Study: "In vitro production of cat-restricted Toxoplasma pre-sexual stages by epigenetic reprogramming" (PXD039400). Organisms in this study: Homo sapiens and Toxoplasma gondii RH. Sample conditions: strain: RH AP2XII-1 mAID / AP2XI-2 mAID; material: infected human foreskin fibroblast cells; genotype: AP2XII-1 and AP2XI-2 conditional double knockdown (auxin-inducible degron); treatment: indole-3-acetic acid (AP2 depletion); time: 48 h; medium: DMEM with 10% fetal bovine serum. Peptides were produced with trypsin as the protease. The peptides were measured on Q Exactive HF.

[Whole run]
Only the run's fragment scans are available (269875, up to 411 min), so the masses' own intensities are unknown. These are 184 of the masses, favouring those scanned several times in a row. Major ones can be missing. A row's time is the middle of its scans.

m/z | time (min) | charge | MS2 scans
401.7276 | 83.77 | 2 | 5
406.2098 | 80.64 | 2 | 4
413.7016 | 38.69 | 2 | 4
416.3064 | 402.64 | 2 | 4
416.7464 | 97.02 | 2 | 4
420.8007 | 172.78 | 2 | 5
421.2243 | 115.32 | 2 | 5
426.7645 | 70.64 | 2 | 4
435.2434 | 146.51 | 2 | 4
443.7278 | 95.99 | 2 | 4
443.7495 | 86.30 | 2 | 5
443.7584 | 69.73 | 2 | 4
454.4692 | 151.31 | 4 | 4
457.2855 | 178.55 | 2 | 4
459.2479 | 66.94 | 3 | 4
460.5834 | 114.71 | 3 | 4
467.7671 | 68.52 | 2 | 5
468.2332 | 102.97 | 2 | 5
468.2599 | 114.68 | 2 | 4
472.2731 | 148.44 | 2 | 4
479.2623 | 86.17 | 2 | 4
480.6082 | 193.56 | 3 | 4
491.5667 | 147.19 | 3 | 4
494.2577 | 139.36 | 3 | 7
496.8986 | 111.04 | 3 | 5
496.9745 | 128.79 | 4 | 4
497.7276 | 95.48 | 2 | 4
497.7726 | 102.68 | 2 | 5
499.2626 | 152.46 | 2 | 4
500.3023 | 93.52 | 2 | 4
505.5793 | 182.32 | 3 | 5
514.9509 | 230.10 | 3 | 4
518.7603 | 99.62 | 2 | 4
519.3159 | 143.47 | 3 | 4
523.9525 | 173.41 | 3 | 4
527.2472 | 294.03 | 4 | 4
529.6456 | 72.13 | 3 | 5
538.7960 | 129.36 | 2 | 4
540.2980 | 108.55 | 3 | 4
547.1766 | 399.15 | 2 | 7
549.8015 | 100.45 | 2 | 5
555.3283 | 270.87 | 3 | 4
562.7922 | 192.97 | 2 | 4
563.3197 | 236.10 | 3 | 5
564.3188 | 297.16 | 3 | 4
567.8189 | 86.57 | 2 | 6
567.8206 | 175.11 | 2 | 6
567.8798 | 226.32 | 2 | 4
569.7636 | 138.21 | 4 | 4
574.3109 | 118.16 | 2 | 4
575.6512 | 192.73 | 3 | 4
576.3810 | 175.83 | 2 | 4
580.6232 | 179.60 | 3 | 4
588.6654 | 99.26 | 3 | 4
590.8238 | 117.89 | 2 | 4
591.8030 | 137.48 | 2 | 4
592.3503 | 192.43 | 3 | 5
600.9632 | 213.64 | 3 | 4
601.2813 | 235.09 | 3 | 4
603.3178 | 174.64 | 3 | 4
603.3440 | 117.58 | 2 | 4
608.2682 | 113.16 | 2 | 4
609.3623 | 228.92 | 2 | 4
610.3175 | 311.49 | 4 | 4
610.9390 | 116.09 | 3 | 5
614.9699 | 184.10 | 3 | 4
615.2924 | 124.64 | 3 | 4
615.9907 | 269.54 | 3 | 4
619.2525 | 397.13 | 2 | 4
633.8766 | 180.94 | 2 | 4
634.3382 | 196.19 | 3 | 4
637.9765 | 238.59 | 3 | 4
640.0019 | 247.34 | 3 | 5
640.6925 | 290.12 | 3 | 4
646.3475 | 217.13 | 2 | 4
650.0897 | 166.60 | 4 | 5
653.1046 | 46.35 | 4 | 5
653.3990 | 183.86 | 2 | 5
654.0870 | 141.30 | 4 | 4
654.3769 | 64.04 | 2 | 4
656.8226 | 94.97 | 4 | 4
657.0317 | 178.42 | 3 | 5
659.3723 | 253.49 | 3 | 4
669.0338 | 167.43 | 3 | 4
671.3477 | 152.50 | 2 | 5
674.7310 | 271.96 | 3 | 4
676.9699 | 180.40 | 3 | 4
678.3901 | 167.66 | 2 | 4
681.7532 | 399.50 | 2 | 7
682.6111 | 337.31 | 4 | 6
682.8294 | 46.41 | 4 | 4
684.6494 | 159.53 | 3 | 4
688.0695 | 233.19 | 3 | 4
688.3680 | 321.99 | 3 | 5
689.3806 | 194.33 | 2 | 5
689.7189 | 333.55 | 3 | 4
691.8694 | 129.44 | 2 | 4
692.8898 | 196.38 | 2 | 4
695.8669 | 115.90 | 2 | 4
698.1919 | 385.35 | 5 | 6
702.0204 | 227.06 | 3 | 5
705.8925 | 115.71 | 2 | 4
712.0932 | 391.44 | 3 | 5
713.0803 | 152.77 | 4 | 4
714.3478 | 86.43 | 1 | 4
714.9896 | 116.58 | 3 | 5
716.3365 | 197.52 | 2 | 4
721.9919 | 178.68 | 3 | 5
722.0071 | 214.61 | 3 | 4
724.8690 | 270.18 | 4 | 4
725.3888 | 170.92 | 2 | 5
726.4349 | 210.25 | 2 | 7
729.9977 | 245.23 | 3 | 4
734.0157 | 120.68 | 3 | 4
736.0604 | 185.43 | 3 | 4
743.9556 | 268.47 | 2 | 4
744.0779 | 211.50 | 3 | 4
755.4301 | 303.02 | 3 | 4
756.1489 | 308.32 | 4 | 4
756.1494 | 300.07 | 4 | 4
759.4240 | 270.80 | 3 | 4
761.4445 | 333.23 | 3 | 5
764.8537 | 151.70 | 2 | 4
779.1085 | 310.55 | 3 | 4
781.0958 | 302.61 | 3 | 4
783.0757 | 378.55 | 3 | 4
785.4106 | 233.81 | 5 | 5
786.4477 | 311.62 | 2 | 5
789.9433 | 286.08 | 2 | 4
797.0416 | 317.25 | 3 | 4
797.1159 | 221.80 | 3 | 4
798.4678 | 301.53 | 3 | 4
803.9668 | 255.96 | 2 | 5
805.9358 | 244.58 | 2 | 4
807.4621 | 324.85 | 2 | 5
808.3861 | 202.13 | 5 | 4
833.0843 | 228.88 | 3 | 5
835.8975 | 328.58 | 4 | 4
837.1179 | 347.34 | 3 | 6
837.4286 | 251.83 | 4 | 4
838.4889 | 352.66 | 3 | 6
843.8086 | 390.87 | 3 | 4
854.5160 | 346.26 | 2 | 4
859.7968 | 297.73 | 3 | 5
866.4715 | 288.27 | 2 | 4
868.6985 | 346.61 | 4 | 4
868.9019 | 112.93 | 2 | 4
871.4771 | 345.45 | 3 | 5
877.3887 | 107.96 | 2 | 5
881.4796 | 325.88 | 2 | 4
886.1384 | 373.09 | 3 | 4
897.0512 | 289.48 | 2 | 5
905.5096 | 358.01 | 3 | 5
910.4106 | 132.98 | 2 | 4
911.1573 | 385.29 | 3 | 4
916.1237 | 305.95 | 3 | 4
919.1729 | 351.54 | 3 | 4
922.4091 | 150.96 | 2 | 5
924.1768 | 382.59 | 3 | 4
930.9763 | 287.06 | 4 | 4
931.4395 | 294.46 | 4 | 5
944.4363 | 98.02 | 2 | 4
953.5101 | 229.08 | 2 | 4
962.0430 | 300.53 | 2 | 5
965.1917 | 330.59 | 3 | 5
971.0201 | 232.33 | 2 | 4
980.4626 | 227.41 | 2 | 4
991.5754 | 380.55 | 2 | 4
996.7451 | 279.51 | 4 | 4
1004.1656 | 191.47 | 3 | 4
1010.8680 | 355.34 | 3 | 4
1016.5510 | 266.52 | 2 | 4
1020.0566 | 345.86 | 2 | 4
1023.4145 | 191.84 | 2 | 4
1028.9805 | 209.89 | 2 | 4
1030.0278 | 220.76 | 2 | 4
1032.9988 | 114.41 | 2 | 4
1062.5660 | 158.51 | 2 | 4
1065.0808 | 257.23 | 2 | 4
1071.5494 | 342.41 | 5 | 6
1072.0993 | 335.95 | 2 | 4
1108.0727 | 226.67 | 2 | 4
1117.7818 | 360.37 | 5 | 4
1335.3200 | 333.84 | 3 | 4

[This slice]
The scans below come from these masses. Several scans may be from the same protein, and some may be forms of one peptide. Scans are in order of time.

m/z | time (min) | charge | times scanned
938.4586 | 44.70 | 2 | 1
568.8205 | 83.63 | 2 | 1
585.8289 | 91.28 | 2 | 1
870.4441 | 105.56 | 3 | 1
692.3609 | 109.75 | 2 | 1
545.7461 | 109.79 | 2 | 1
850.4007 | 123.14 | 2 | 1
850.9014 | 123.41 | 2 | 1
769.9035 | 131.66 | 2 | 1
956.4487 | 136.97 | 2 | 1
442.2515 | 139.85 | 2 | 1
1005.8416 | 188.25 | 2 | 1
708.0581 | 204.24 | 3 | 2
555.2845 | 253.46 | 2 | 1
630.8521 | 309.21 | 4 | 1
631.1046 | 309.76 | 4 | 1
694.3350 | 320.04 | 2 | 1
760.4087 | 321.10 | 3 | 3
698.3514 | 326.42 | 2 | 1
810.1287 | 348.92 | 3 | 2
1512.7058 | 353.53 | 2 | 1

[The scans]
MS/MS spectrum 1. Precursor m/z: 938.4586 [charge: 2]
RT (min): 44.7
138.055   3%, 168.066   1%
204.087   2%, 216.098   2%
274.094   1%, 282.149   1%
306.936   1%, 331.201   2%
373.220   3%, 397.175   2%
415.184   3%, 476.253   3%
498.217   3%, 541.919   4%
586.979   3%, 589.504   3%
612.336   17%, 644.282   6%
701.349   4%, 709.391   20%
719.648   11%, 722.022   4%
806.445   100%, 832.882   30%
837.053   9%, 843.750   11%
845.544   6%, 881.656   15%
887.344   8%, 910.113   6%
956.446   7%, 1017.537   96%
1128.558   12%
Candidate sequences:
  TNPTSETQPNPPPPSPSK 0.90
Source protein: PHD-finger domain-containing protein (BN1205_084410, B9PTE3, Toxoplasma gondii)
Marked peaks: {"y3": 331.20, "y6": 612.34, "y7": 709.39, "y8": 806.45, "y10": 1017.54, "b2": 216.10, "b9": 956.45, "y11-NH3": 1128.56, "b4-NH3": 397.18, "internal-PPS": 282.15, "internal-PTSE": 415.18, "internal-PPPPS": 476.25}

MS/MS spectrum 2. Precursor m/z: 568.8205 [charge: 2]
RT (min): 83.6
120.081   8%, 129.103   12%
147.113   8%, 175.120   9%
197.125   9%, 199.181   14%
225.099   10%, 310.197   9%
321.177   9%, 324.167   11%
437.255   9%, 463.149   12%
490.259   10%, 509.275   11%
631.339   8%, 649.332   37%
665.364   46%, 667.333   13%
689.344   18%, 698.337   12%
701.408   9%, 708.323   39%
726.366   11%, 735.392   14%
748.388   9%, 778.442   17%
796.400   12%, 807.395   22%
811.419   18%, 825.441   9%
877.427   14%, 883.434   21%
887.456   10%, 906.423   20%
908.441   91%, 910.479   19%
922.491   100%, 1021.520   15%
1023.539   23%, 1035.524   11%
Candidate sequences:
  LGSTLGVGTFGK 0.90
Source protein: non-specific serine/threonine protein kinase (BN1205_021620, A0A0F7UYG0, Toxoplasma gondii)
Marked peaks: {"y1": 147.11, "y5": 509.28, "y7": 665.36, "y8": 778.44, "y11": 1023.54, "y1-H2O": 129.10, "F immonium": 120.08}

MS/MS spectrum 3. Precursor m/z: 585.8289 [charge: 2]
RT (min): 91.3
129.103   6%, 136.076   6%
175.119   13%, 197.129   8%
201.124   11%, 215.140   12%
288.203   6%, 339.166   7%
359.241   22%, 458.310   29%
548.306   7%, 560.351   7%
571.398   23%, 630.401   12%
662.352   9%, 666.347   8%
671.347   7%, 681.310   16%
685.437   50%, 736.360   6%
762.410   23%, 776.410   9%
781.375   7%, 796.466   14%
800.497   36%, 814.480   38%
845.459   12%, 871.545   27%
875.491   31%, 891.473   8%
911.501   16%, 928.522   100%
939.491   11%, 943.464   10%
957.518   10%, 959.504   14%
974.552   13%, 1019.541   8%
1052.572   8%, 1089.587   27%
Candidate sequences:
  ELNENLVALR 0.99
Source protein: PHD-finger domain-containing protein (BN1205_084410, B9PTE3, Toxoplasma gondii)
Marked peaks: {"y1": 175.12, "y2": 288.20, "y3": 359.24, "y4": 458.31, "y5": 571.40, "y6": 685.44, "y7": 814.48, "y8": 928.52, "y7-H2O": 796.47, "y8-NH3": 911.50, "b3-H2O": 339.17, "a2": 215.14}
Likely co-fragmented peptide: DIAEAYDVLSDKEKR, charge 3, m/z 584.63; its peaks: y4 560.35, y6 762.41, y7 875.49, y9 1089.59

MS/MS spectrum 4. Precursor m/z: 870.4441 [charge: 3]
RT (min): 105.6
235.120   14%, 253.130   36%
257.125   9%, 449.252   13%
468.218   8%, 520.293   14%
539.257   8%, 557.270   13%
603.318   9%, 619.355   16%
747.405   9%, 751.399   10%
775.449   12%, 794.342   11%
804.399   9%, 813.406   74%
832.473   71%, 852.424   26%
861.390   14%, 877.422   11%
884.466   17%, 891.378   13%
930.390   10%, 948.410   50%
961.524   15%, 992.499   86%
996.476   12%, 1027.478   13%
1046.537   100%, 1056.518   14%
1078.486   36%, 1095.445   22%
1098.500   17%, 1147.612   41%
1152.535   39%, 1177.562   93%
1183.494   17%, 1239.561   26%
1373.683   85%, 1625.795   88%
Candidate sequences: unassigned

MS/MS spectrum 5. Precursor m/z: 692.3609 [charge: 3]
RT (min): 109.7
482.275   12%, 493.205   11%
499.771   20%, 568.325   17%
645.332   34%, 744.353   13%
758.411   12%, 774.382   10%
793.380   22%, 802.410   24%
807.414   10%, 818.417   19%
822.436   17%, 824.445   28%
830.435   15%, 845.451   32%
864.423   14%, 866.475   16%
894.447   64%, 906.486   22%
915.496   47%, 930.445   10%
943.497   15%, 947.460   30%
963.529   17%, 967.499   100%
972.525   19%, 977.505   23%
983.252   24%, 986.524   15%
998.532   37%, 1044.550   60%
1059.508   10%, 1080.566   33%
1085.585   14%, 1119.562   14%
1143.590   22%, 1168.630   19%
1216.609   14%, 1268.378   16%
Candidate sequences: not identified

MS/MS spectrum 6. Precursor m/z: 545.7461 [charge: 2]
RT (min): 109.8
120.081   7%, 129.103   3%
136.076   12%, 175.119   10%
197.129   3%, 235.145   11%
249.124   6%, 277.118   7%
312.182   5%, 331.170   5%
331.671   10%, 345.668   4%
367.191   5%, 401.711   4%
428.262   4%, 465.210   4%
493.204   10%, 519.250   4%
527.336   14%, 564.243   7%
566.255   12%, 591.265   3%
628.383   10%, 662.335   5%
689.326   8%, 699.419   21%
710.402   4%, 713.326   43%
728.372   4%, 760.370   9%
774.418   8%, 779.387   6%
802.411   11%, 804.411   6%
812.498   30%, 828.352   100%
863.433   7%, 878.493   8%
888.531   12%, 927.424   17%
Candidate sequences:
  YVDFFEDR 0.99
Source protein: non-specific serine/threonine protein kinase (BN1205_061530, A0A0F7V337, Toxoplasma gondii)
Marked peaks: {"y1": 175.12, "y4": 566.26, "y5": 713.33, "y6": 828.35, "y7": 927.42, "a2": 235.15, "internal-FE-CO": 249.12, "internal-FE": 277.12, "F immonium": 120.08, "Y immonium": 136.08}

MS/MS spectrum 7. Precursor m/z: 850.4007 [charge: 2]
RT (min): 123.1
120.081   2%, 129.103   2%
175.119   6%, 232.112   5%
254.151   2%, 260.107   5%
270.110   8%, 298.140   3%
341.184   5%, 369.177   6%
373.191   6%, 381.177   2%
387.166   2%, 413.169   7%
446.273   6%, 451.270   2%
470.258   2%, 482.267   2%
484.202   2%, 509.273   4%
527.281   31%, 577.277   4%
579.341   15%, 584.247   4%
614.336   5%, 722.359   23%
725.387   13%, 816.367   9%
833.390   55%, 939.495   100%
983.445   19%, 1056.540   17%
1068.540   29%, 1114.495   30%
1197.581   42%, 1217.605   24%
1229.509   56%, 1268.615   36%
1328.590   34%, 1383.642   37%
Candidate sequences:
  ESVDAEEPVEYLYR selected as M+1 0.99
Source protein: PHD-finger domain-containing protein (BN1205_084410, B9PTE3, Toxoplasma gondii)
Marked peaks: {"y1": 175.12, "y3": 451.27, "y4": 614.34, "y7": 939.50, "y7^2+": 470.26, "y8": 1068.54, "y9": 1197.58, "y10": 1268.62, "y11": 1383.64, "b3-H2O": 298.14, "b4-H2O": 413.17, "b5-H2O": 484.20}

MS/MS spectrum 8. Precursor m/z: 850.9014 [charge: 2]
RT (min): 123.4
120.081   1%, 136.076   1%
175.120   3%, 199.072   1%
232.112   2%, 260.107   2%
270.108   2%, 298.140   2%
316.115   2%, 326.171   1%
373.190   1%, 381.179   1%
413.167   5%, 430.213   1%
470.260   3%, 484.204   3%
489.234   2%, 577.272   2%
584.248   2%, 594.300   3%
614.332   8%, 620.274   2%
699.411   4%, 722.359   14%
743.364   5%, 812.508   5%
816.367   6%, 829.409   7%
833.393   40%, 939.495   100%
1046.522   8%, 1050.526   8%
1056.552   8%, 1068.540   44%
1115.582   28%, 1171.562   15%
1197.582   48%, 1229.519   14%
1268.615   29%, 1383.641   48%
Candidate sequences:
  ESVDAEEPVEYLYR selected as M+2 0.99
Source protein: PHD-finger domain-containing protein (BN1205_084410, B9PTE3, Toxoplasma gondii)
Marked peaks: {"y1": 175.12, "y4": 614.33, "y7": 939.50, "y8": 1068.54, "y9": 1197.58, "y10": 1268.62, "y11": 1383.64, "y8-H2O": 1050.53, "b2-H2O": 199.07, "b3-H2O": 298.14, "b4-H2O": 413.17, "b5-H2O": 484.20, "internal-DAE": 316.12, "internal-EPV": 326.17, "internal-PVEY": 489.23, "Y immonium": 136.08}

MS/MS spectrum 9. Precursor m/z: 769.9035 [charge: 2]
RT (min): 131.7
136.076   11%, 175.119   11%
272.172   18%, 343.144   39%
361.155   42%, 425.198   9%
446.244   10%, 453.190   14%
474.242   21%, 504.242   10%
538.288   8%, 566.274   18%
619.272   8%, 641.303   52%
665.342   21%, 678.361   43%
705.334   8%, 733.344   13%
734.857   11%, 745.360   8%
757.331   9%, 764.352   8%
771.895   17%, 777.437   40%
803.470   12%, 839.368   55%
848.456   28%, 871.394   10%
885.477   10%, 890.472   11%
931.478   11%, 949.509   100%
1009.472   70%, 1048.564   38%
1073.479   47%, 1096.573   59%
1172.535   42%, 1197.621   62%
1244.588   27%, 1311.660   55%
Candidate sequences:
  NLNTFTAVGTFPTR 0.98
Source protein: non-specific serine/threonine protein kinase (BN1205_021620, A0A0F7UYG0, Toxoplasma gondii)
Marked peaks: {"y1": 175.12, "y6": 678.36, "y7": 777.44, "y8": 848.46, "y9": 949.51, "y10": 1096.57, "y11": 1197.62, "y12": 1311.66, "b7-NH3": 745.36}

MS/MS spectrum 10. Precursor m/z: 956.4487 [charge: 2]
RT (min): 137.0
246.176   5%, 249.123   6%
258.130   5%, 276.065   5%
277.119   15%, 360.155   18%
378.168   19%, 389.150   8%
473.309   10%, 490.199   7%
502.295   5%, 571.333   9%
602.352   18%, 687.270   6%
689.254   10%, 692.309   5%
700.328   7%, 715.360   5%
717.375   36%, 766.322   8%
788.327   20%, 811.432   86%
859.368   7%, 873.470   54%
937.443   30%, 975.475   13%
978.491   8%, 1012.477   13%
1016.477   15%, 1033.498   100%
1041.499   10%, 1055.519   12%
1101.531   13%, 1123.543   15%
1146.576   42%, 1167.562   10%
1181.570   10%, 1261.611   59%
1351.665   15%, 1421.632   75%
Candidate sequences:
  FETLC(+57.02)DIC(+57.02)GVDEGAVVK 0.99
Source protein: PHD-finger domain-containing protein (BN1205_084410, B9PTE3, Toxoplasma gondii)
Marked peaks: {"y5": 473.31, "y6": 602.35, "y7": 717.38, "y9": 873.47, "y10": 1033.50, "y11": 1146.58, "y12": 1261.61, "y13": 1421.63, "b2": 277.12, "b3": 378.17, "y10-NH3": 1016.48, "b3-H2O": 360.16, "a2": 249.12, "internal-C(+57.02)D": 276.07, "internal-LC(+57.02)D": 389.15, "internal-TLC(+57.02)D": 490.20}

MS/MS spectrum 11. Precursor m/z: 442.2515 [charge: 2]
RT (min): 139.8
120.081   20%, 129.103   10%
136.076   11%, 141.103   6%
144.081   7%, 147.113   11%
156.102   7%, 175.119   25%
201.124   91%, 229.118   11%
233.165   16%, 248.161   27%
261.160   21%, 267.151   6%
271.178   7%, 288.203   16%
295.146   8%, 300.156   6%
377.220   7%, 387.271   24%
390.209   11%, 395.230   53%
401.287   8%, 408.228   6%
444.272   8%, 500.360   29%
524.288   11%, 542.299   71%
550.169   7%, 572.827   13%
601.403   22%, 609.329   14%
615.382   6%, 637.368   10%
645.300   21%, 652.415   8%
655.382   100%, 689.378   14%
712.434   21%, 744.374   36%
Candidate sequences:
  DIIFFTK 0.99
Source protein: PHD-finger domain-containing protein (BN1205_084410, B9PTE3, Toxoplasma gondii)
Marked peaks: {"y1": 147.11, "y2": 248.16, "y3": 395.23, "y4": 542.30, "y5": 655.38, "b2": 229.12, "y1-H2O": 129.10, "y3-H2O": 377.22, "y4-H2O": 524.29, "y5-H2O": 637.37, "a2": 201.12, "internal-IF-CO": 233.17, "internal-IF": 261.16, "internal-FF-CO": 267.15, "internal-FF": 295.15, "internal-IFF": 408.23, "F immonium": 120.08}

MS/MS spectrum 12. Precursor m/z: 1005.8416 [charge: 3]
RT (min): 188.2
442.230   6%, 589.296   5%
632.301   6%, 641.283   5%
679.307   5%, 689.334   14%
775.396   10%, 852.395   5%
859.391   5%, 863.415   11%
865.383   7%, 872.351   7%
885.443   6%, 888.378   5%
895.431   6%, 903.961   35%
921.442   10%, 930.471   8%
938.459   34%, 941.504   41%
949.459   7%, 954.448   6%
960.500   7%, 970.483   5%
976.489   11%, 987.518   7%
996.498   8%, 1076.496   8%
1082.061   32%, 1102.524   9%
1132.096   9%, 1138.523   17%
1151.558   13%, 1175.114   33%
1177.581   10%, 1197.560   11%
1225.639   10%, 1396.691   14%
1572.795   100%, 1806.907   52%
Candidate sequences:
  SSSSSQTSVTAALPHPAELSVLQATEVC(+57.02)R selected as M+2 0.90
Source protein: PHD-finger domain-containing protein (BN1205_084410, B9PTE3, Toxoplasma gondii)
Marked peaks: {"y7": 863.42, "y8": 976.49, "y14": 1572.80, "y16": 1806.91, "y16^2+": 903.96, "y17^2+": 960.50, "y20^2+": 1082.06, "y22^2+": 1175.11, "y23^2+": 1225.64, "y18-NH3^2+": 987.52, "b12-H2O": 1076.50}

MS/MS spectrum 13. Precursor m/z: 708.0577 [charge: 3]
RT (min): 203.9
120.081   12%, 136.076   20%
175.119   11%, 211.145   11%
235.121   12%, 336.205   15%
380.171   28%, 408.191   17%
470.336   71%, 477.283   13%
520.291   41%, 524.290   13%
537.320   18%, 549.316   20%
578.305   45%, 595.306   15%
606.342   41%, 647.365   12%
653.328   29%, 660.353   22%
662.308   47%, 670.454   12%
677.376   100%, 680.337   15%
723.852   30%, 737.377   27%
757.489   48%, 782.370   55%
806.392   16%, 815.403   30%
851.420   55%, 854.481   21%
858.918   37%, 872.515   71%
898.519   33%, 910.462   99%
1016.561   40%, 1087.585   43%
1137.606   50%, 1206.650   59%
Candidate sequences:
  NQVVHVPLEAYDSSLPLIK 0.90
Source protein: Serine/threonine-protein kinase MRCK beta (CDC42BPB, Q9Y5S2, Homo sapiens)
Marked peaks: {"y4": 470.34, "y6": 670.45, "y7": 757.49, "y8": 872.52, "b5": 578.31, "b6": 677.38, "b9": 1016.56, "b10": 1087.59, "b6-NH3": 660.35, "internal-VVH": 336.21, "Y immonium": 136.08}

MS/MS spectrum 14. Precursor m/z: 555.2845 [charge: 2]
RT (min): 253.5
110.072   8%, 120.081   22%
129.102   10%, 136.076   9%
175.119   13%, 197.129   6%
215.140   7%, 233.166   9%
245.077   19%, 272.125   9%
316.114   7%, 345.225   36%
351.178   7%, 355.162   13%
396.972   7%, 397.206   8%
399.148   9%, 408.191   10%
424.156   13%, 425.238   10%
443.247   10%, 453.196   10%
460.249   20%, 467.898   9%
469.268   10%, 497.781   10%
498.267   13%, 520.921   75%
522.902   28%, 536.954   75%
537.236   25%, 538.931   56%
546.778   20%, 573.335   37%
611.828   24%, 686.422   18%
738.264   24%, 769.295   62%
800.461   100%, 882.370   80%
Candidate sequences:
  DGHNILDGLR 0.90
Source protein: Golgi SNAP receptor complex member 2 (GOSR2, O14653, Homo sapiens)
Marked peaks: {"y1": 175.12, "y3": 345.23, "y4": 460.25, "y5": 573.34, "y6": 686.42, "y7": 800.46, "y8^2+": 469.27, "y9^2+": 497.78, "b4": 424.16, "b5": 537.24, "precursor-NH3^2+": 546.78, "H immonium": 110.07}

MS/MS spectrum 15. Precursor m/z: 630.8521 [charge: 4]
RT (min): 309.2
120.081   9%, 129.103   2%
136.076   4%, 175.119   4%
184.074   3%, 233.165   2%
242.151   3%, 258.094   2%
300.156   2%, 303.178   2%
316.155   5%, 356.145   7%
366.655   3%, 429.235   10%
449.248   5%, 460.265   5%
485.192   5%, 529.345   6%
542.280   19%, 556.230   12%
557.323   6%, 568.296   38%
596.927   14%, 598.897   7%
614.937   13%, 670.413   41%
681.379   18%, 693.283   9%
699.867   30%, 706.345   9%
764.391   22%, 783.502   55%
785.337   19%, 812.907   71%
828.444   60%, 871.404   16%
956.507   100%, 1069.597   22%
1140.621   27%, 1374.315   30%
Candidate sequences:
  IKTDVLLLPEEEAIQFLHQQR 0.99
Source protein: FHA domain-containing protein (TGVEG_287980, V4ZNR2, Toxoplasma gondii)
Marked peaks: {"y1": 175.12, "y2": 303.18, "y4": 568.30, "y5": 681.38, "y6": 828.44, "y7": 956.51, "y8": 1069.60, "y9": 1140.62, "y11^2+": 699.87, "y12^2+": 764.39, "y13^2+": 812.91, "y13^3+": 542.28, "b5": 557.32, "b6": 670.41, "b7": 783.50, "internal-IQ": 242.15, "internal-PEE": 356.15, "internal-TDVL": 429.24, "internal-PEEE": 485.19, "F immonium": 120.08}

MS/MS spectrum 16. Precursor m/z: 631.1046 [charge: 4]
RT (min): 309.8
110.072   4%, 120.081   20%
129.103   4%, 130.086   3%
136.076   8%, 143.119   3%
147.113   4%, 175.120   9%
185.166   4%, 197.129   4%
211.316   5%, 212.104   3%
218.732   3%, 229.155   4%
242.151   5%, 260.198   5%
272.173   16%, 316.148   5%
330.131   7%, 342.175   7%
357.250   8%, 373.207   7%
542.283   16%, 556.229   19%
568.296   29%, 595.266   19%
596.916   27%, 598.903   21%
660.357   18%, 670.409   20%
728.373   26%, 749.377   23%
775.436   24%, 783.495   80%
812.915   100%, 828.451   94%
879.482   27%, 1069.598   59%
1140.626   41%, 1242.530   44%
Candidate sequences:
  IKTDVLLLPEEEAIQFLHQQR selected as M+1 0.90
Source protein: FHA domain-containing protein (TGVEG_287980, V4ZNR2, Toxoplasma gondii)
Marked peaks: {"y1": 175.12, "y4": 568.30, "y6": 828.45, "y8": 1069.60, "y9": 1140.63, "y13^2+": 812.92, "y13^3+": 542.28, "b6": 670.41, "b7": 783.50, "internal-IQ": 242.15, "internal-EEA": 330.13, "internal-PEEEA": 556.23, "H immonium": 110.07, "F immonium": 120.08}

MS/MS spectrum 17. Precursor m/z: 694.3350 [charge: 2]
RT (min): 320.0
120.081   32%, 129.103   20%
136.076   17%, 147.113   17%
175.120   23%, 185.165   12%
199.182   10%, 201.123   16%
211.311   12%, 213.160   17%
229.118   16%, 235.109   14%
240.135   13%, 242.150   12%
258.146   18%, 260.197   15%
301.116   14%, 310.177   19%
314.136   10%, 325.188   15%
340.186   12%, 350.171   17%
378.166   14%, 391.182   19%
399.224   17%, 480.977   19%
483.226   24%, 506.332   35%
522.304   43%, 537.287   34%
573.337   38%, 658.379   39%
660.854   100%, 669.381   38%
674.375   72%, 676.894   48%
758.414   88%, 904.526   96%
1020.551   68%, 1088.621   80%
Candidate sequences: no peptide assigned

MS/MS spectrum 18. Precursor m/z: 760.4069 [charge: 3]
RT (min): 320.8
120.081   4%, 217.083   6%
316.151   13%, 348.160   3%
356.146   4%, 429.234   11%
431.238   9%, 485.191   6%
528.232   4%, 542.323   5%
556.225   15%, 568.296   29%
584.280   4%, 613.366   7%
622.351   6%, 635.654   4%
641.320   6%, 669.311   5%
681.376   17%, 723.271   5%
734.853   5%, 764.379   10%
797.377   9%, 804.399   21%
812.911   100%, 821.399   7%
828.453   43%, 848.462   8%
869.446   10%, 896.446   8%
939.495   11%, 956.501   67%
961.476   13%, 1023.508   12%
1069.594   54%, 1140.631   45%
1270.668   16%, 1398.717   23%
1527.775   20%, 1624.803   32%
Relative to scan 15, this peptide measures about 241.18 Da lighter. The peaks in common include that scan's y4, y5, y6, y7, y8, y9, y12^2+ and y13^2+. Moved by the same mass: that scan's b5 to 316.15 (b3 here), b6 to 429.23 (b4 here), b7 to 542.32 (b5 here).
Candidate sequences:
  TDVLLLPEEEAIQFLHQQR 0.99
Source protein: FHA domain-containing protein (TGVEG_287980, V4ZNR2, Toxoplasma gondii)
Marked peaks: {"y3": 431.24, "y4": 568.30, "y5": 681.38, "y6": 828.45, "y7": 956.50, "y8": 1069.59, "y9": 1140.63, "y11": 1398.72, "y12": 1527.78, "y12^2+": 764.38, "y13": 1624.80, "y13^2+": 812.91, "y14^2+": 869.45, "b2": 217.08, "b3": 316.15, "b4": 429.23, "b5": 542.32, "y7-NH3": 939.50, "y13-NH3^2+": 804.40, "internal-PEE": 356.15, "internal-PEEE": 485.19, "internal-PEEEA": 556.23, "internal-PEEEAI": 669.31, "F immonium": 120.08}

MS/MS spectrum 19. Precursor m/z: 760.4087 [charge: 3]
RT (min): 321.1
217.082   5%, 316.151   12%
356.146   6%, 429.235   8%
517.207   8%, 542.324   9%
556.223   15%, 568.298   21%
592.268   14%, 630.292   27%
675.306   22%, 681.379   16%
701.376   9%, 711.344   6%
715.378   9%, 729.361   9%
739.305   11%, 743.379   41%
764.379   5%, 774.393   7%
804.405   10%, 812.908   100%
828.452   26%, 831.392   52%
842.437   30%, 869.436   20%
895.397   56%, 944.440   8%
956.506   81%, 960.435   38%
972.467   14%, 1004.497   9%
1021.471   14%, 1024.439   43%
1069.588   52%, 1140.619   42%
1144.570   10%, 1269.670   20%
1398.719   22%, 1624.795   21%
The same precursor as scan 18 and at about the same time. The peaks in common include that scan's y7, y8, y9, y11, y12^2+, y13, y13^2+ and y14^2+.
Candidate sequences:
  TDVLLLPEEEAIQFLHQQR 0.99
Source protein: FHA domain-containing protein (TGVEG_287980, V4ZNR2, Toxoplasma gondii)
Marked peaks: {"y4": 568.30, "y5": 681.38, "y6": 828.45, "y7": 956.51, "y8": 1069.59, "y9": 1140.62, "y10": 1269.67, "y11": 1398.72, "y12^2+": 764.38, "y13": 1624.80, "y13^2+": 812.91, "y14^2+": 869.44, "b2": 217.08, "b3": 316.15, "b4": 429.24, "b5": 542.32, "y13-NH3^2+": 804.41, "internal-PEE": 356.15, "internal-PEEEA": 556.22}
Likely co-fragmented peptide: LC(+57.02)DGAIIVIDALEGVM(+15.99)SNTDR, charge 3, m/z 760.04; its peaks: b5 517.21, y5 592.27, b6 630.29, y6 739.31, b7 743.38, y8 895.40, y9 1024.44

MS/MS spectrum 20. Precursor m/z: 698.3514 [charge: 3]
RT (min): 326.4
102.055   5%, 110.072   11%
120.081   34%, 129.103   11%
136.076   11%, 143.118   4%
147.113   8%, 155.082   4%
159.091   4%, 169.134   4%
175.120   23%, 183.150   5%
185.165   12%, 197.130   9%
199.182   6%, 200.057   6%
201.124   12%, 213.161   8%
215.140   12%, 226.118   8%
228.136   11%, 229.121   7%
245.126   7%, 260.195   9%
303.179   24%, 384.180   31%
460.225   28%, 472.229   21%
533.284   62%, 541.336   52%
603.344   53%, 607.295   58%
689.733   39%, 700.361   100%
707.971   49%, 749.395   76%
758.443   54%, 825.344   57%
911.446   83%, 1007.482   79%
Candidate sequences: not identified

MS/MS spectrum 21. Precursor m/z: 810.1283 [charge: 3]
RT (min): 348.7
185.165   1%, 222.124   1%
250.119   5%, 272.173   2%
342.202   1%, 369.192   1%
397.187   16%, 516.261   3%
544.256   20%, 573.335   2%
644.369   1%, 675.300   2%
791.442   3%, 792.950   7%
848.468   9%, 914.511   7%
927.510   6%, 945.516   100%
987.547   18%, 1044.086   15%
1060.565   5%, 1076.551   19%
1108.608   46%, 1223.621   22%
Candidate sequences:
  VIELFEIPRPSFPYIILEPR 0.90
Source protein: FHA domain-containing protein (TGVEG_287980, V4ZNR2, Toxoplasma gondii)
Marked peaks: {"y2": 272.17, "y13^2+": 792.95, "y16^2+": 987.55, "y17^2+": 1044.09, "y18^2+": 1108.61, "b3": 342.20, "a2": 185.17}

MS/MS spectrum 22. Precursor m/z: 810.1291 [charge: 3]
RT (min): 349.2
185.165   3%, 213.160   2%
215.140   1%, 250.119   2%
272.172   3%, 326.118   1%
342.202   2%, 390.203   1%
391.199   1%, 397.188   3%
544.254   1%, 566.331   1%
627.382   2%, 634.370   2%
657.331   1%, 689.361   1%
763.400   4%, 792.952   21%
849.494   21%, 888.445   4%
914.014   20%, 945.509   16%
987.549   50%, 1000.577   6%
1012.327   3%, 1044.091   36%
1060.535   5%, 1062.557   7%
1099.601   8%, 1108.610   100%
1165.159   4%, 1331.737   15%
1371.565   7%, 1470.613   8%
The same precursor as scan 21. The peaks in common include that scan's b3, y2, y13^2+, y16^2+, y17^2+ and y18^2+.
Candidate sequences:
  VIELFEIPRPSFPYIILEPR 0.99
Source protein: FHA domain-containing protein (TGVEG_287980, V4ZNR2, Toxoplasma gondii)
Marked peaks: {"y2": 272.17, "y5": 627.38, "y8": 1000.58, "y11": 1331.74, "y13^2+": 792.95, "y14^2+": 849.49, "y15^2+": 914.01, "y16^2+": 987.55, "y17^2+": 1044.09, "y18^2+": 1108.61, "y19^2+": 1165.16, "b2": 213.16, "b3": 342.20, "y18-H2O^2+": 1099.60, "a2": 185.17, "internal-ELF": 390.20}

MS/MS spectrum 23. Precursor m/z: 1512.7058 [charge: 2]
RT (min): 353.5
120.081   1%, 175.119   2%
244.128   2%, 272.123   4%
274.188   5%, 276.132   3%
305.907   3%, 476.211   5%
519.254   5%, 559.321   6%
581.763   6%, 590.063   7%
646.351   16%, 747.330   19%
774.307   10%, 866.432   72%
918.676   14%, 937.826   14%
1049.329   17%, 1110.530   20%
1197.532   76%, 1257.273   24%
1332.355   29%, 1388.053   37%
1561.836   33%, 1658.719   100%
Candidate sequences: no confident match

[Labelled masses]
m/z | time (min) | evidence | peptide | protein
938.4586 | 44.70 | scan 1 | TNPTSETQPNPPPPSPSK | PHD-finger domain-containing protein (B9PTE3)
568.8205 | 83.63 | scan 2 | LGSTLGVGTFGK | non-specific serine/threonine protein kinase (A0A0F7UYG0)
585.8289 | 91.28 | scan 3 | ELNENLVALR | PHD-finger domain-containing protein (B9PTE3)
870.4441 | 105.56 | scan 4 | not assigned | -
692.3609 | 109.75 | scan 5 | not assigned | -
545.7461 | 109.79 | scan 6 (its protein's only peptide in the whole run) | YVDFFEDR | non-specific serine/threonine protein kinase (A0A0F7V337) (rests on one peptide)
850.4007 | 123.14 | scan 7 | ESVDAEEPVEYLYR selected as M+1 | PHD-finger domain-containing protein (B9PTE3)
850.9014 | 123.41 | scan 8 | ESVDAEEPVEYLYR selected as M+2 | PHD-finger domain-containing protein (B9PTE3)
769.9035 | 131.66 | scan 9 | NLNTFTAVGTFPTR | non-specific serine/threonine protein kinase (A0A0F7UYG0)
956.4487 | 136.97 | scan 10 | FETLC(+57.02)DIC(+57.02)GVDEGAVVK | PHD-finger domain-containing protein (B9PTE3)
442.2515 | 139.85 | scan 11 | DIIFFTK | PHD-finger domain-containing protein (B9PTE3)
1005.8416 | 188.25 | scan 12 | SSSSSQTSVTAALPHPAELSVLQATEVC(+57.02)R selected as M+2 | PHD-finger domain-containing protein (B9PTE3)
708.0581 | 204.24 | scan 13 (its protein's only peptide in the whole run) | NQVVHVPLEAYDSSLPLIK | CDC42BPB (rests on one peptide)
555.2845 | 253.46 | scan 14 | DGHNILDGLR | GOSR2
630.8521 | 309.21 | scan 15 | IKTDVLLLPEEEAIQFLHQQR | FHA domain-containing protein (V4ZNR2)
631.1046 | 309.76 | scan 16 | IKTDVLLLPEEEAIQFLHQQR selected as M+1 | FHA domain-containing protein (V4ZNR2)
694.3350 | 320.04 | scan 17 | not assigned | -
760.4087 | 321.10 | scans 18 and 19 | TDVLLLPEEEAIQFLHQQR | FHA domain-containing protein (V4ZNR2)
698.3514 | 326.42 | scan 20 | not assigned | -
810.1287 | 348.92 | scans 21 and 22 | VIELFEIPRPSFPYIILEPR | FHA domain-containing protein (V4ZNR2)
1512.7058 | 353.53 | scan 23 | not assigned | -

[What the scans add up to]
- Scans 1, 3, 7, 8, 10, 11 and 12: 6 peptides of PHD-finger domain-containing protein (BN1205_084410, B9PTE3, Toxoplasma gondii). These scans cover residues 25-42, 106-134, 328-344, 396-409, 429-435 and 455-464 of its 527 residues.
- Scans 2 and 9: 2 peptides of non-specific serine/threonine protein kinase (BN1205_021620, A0A0F7UYG0, Toxoplasma gondii). These scans cover residues 67-78 and 357-370 of its 764 residues.
- Scans 15, 16, 18, 19, 21 and 22: 3 peptides of FHA domain-containing protein (TGVEG_287980, V4ZNR2, Toxoplasma gondii). These scans cover residues 65-85 and 747-766 of its 1141 residues.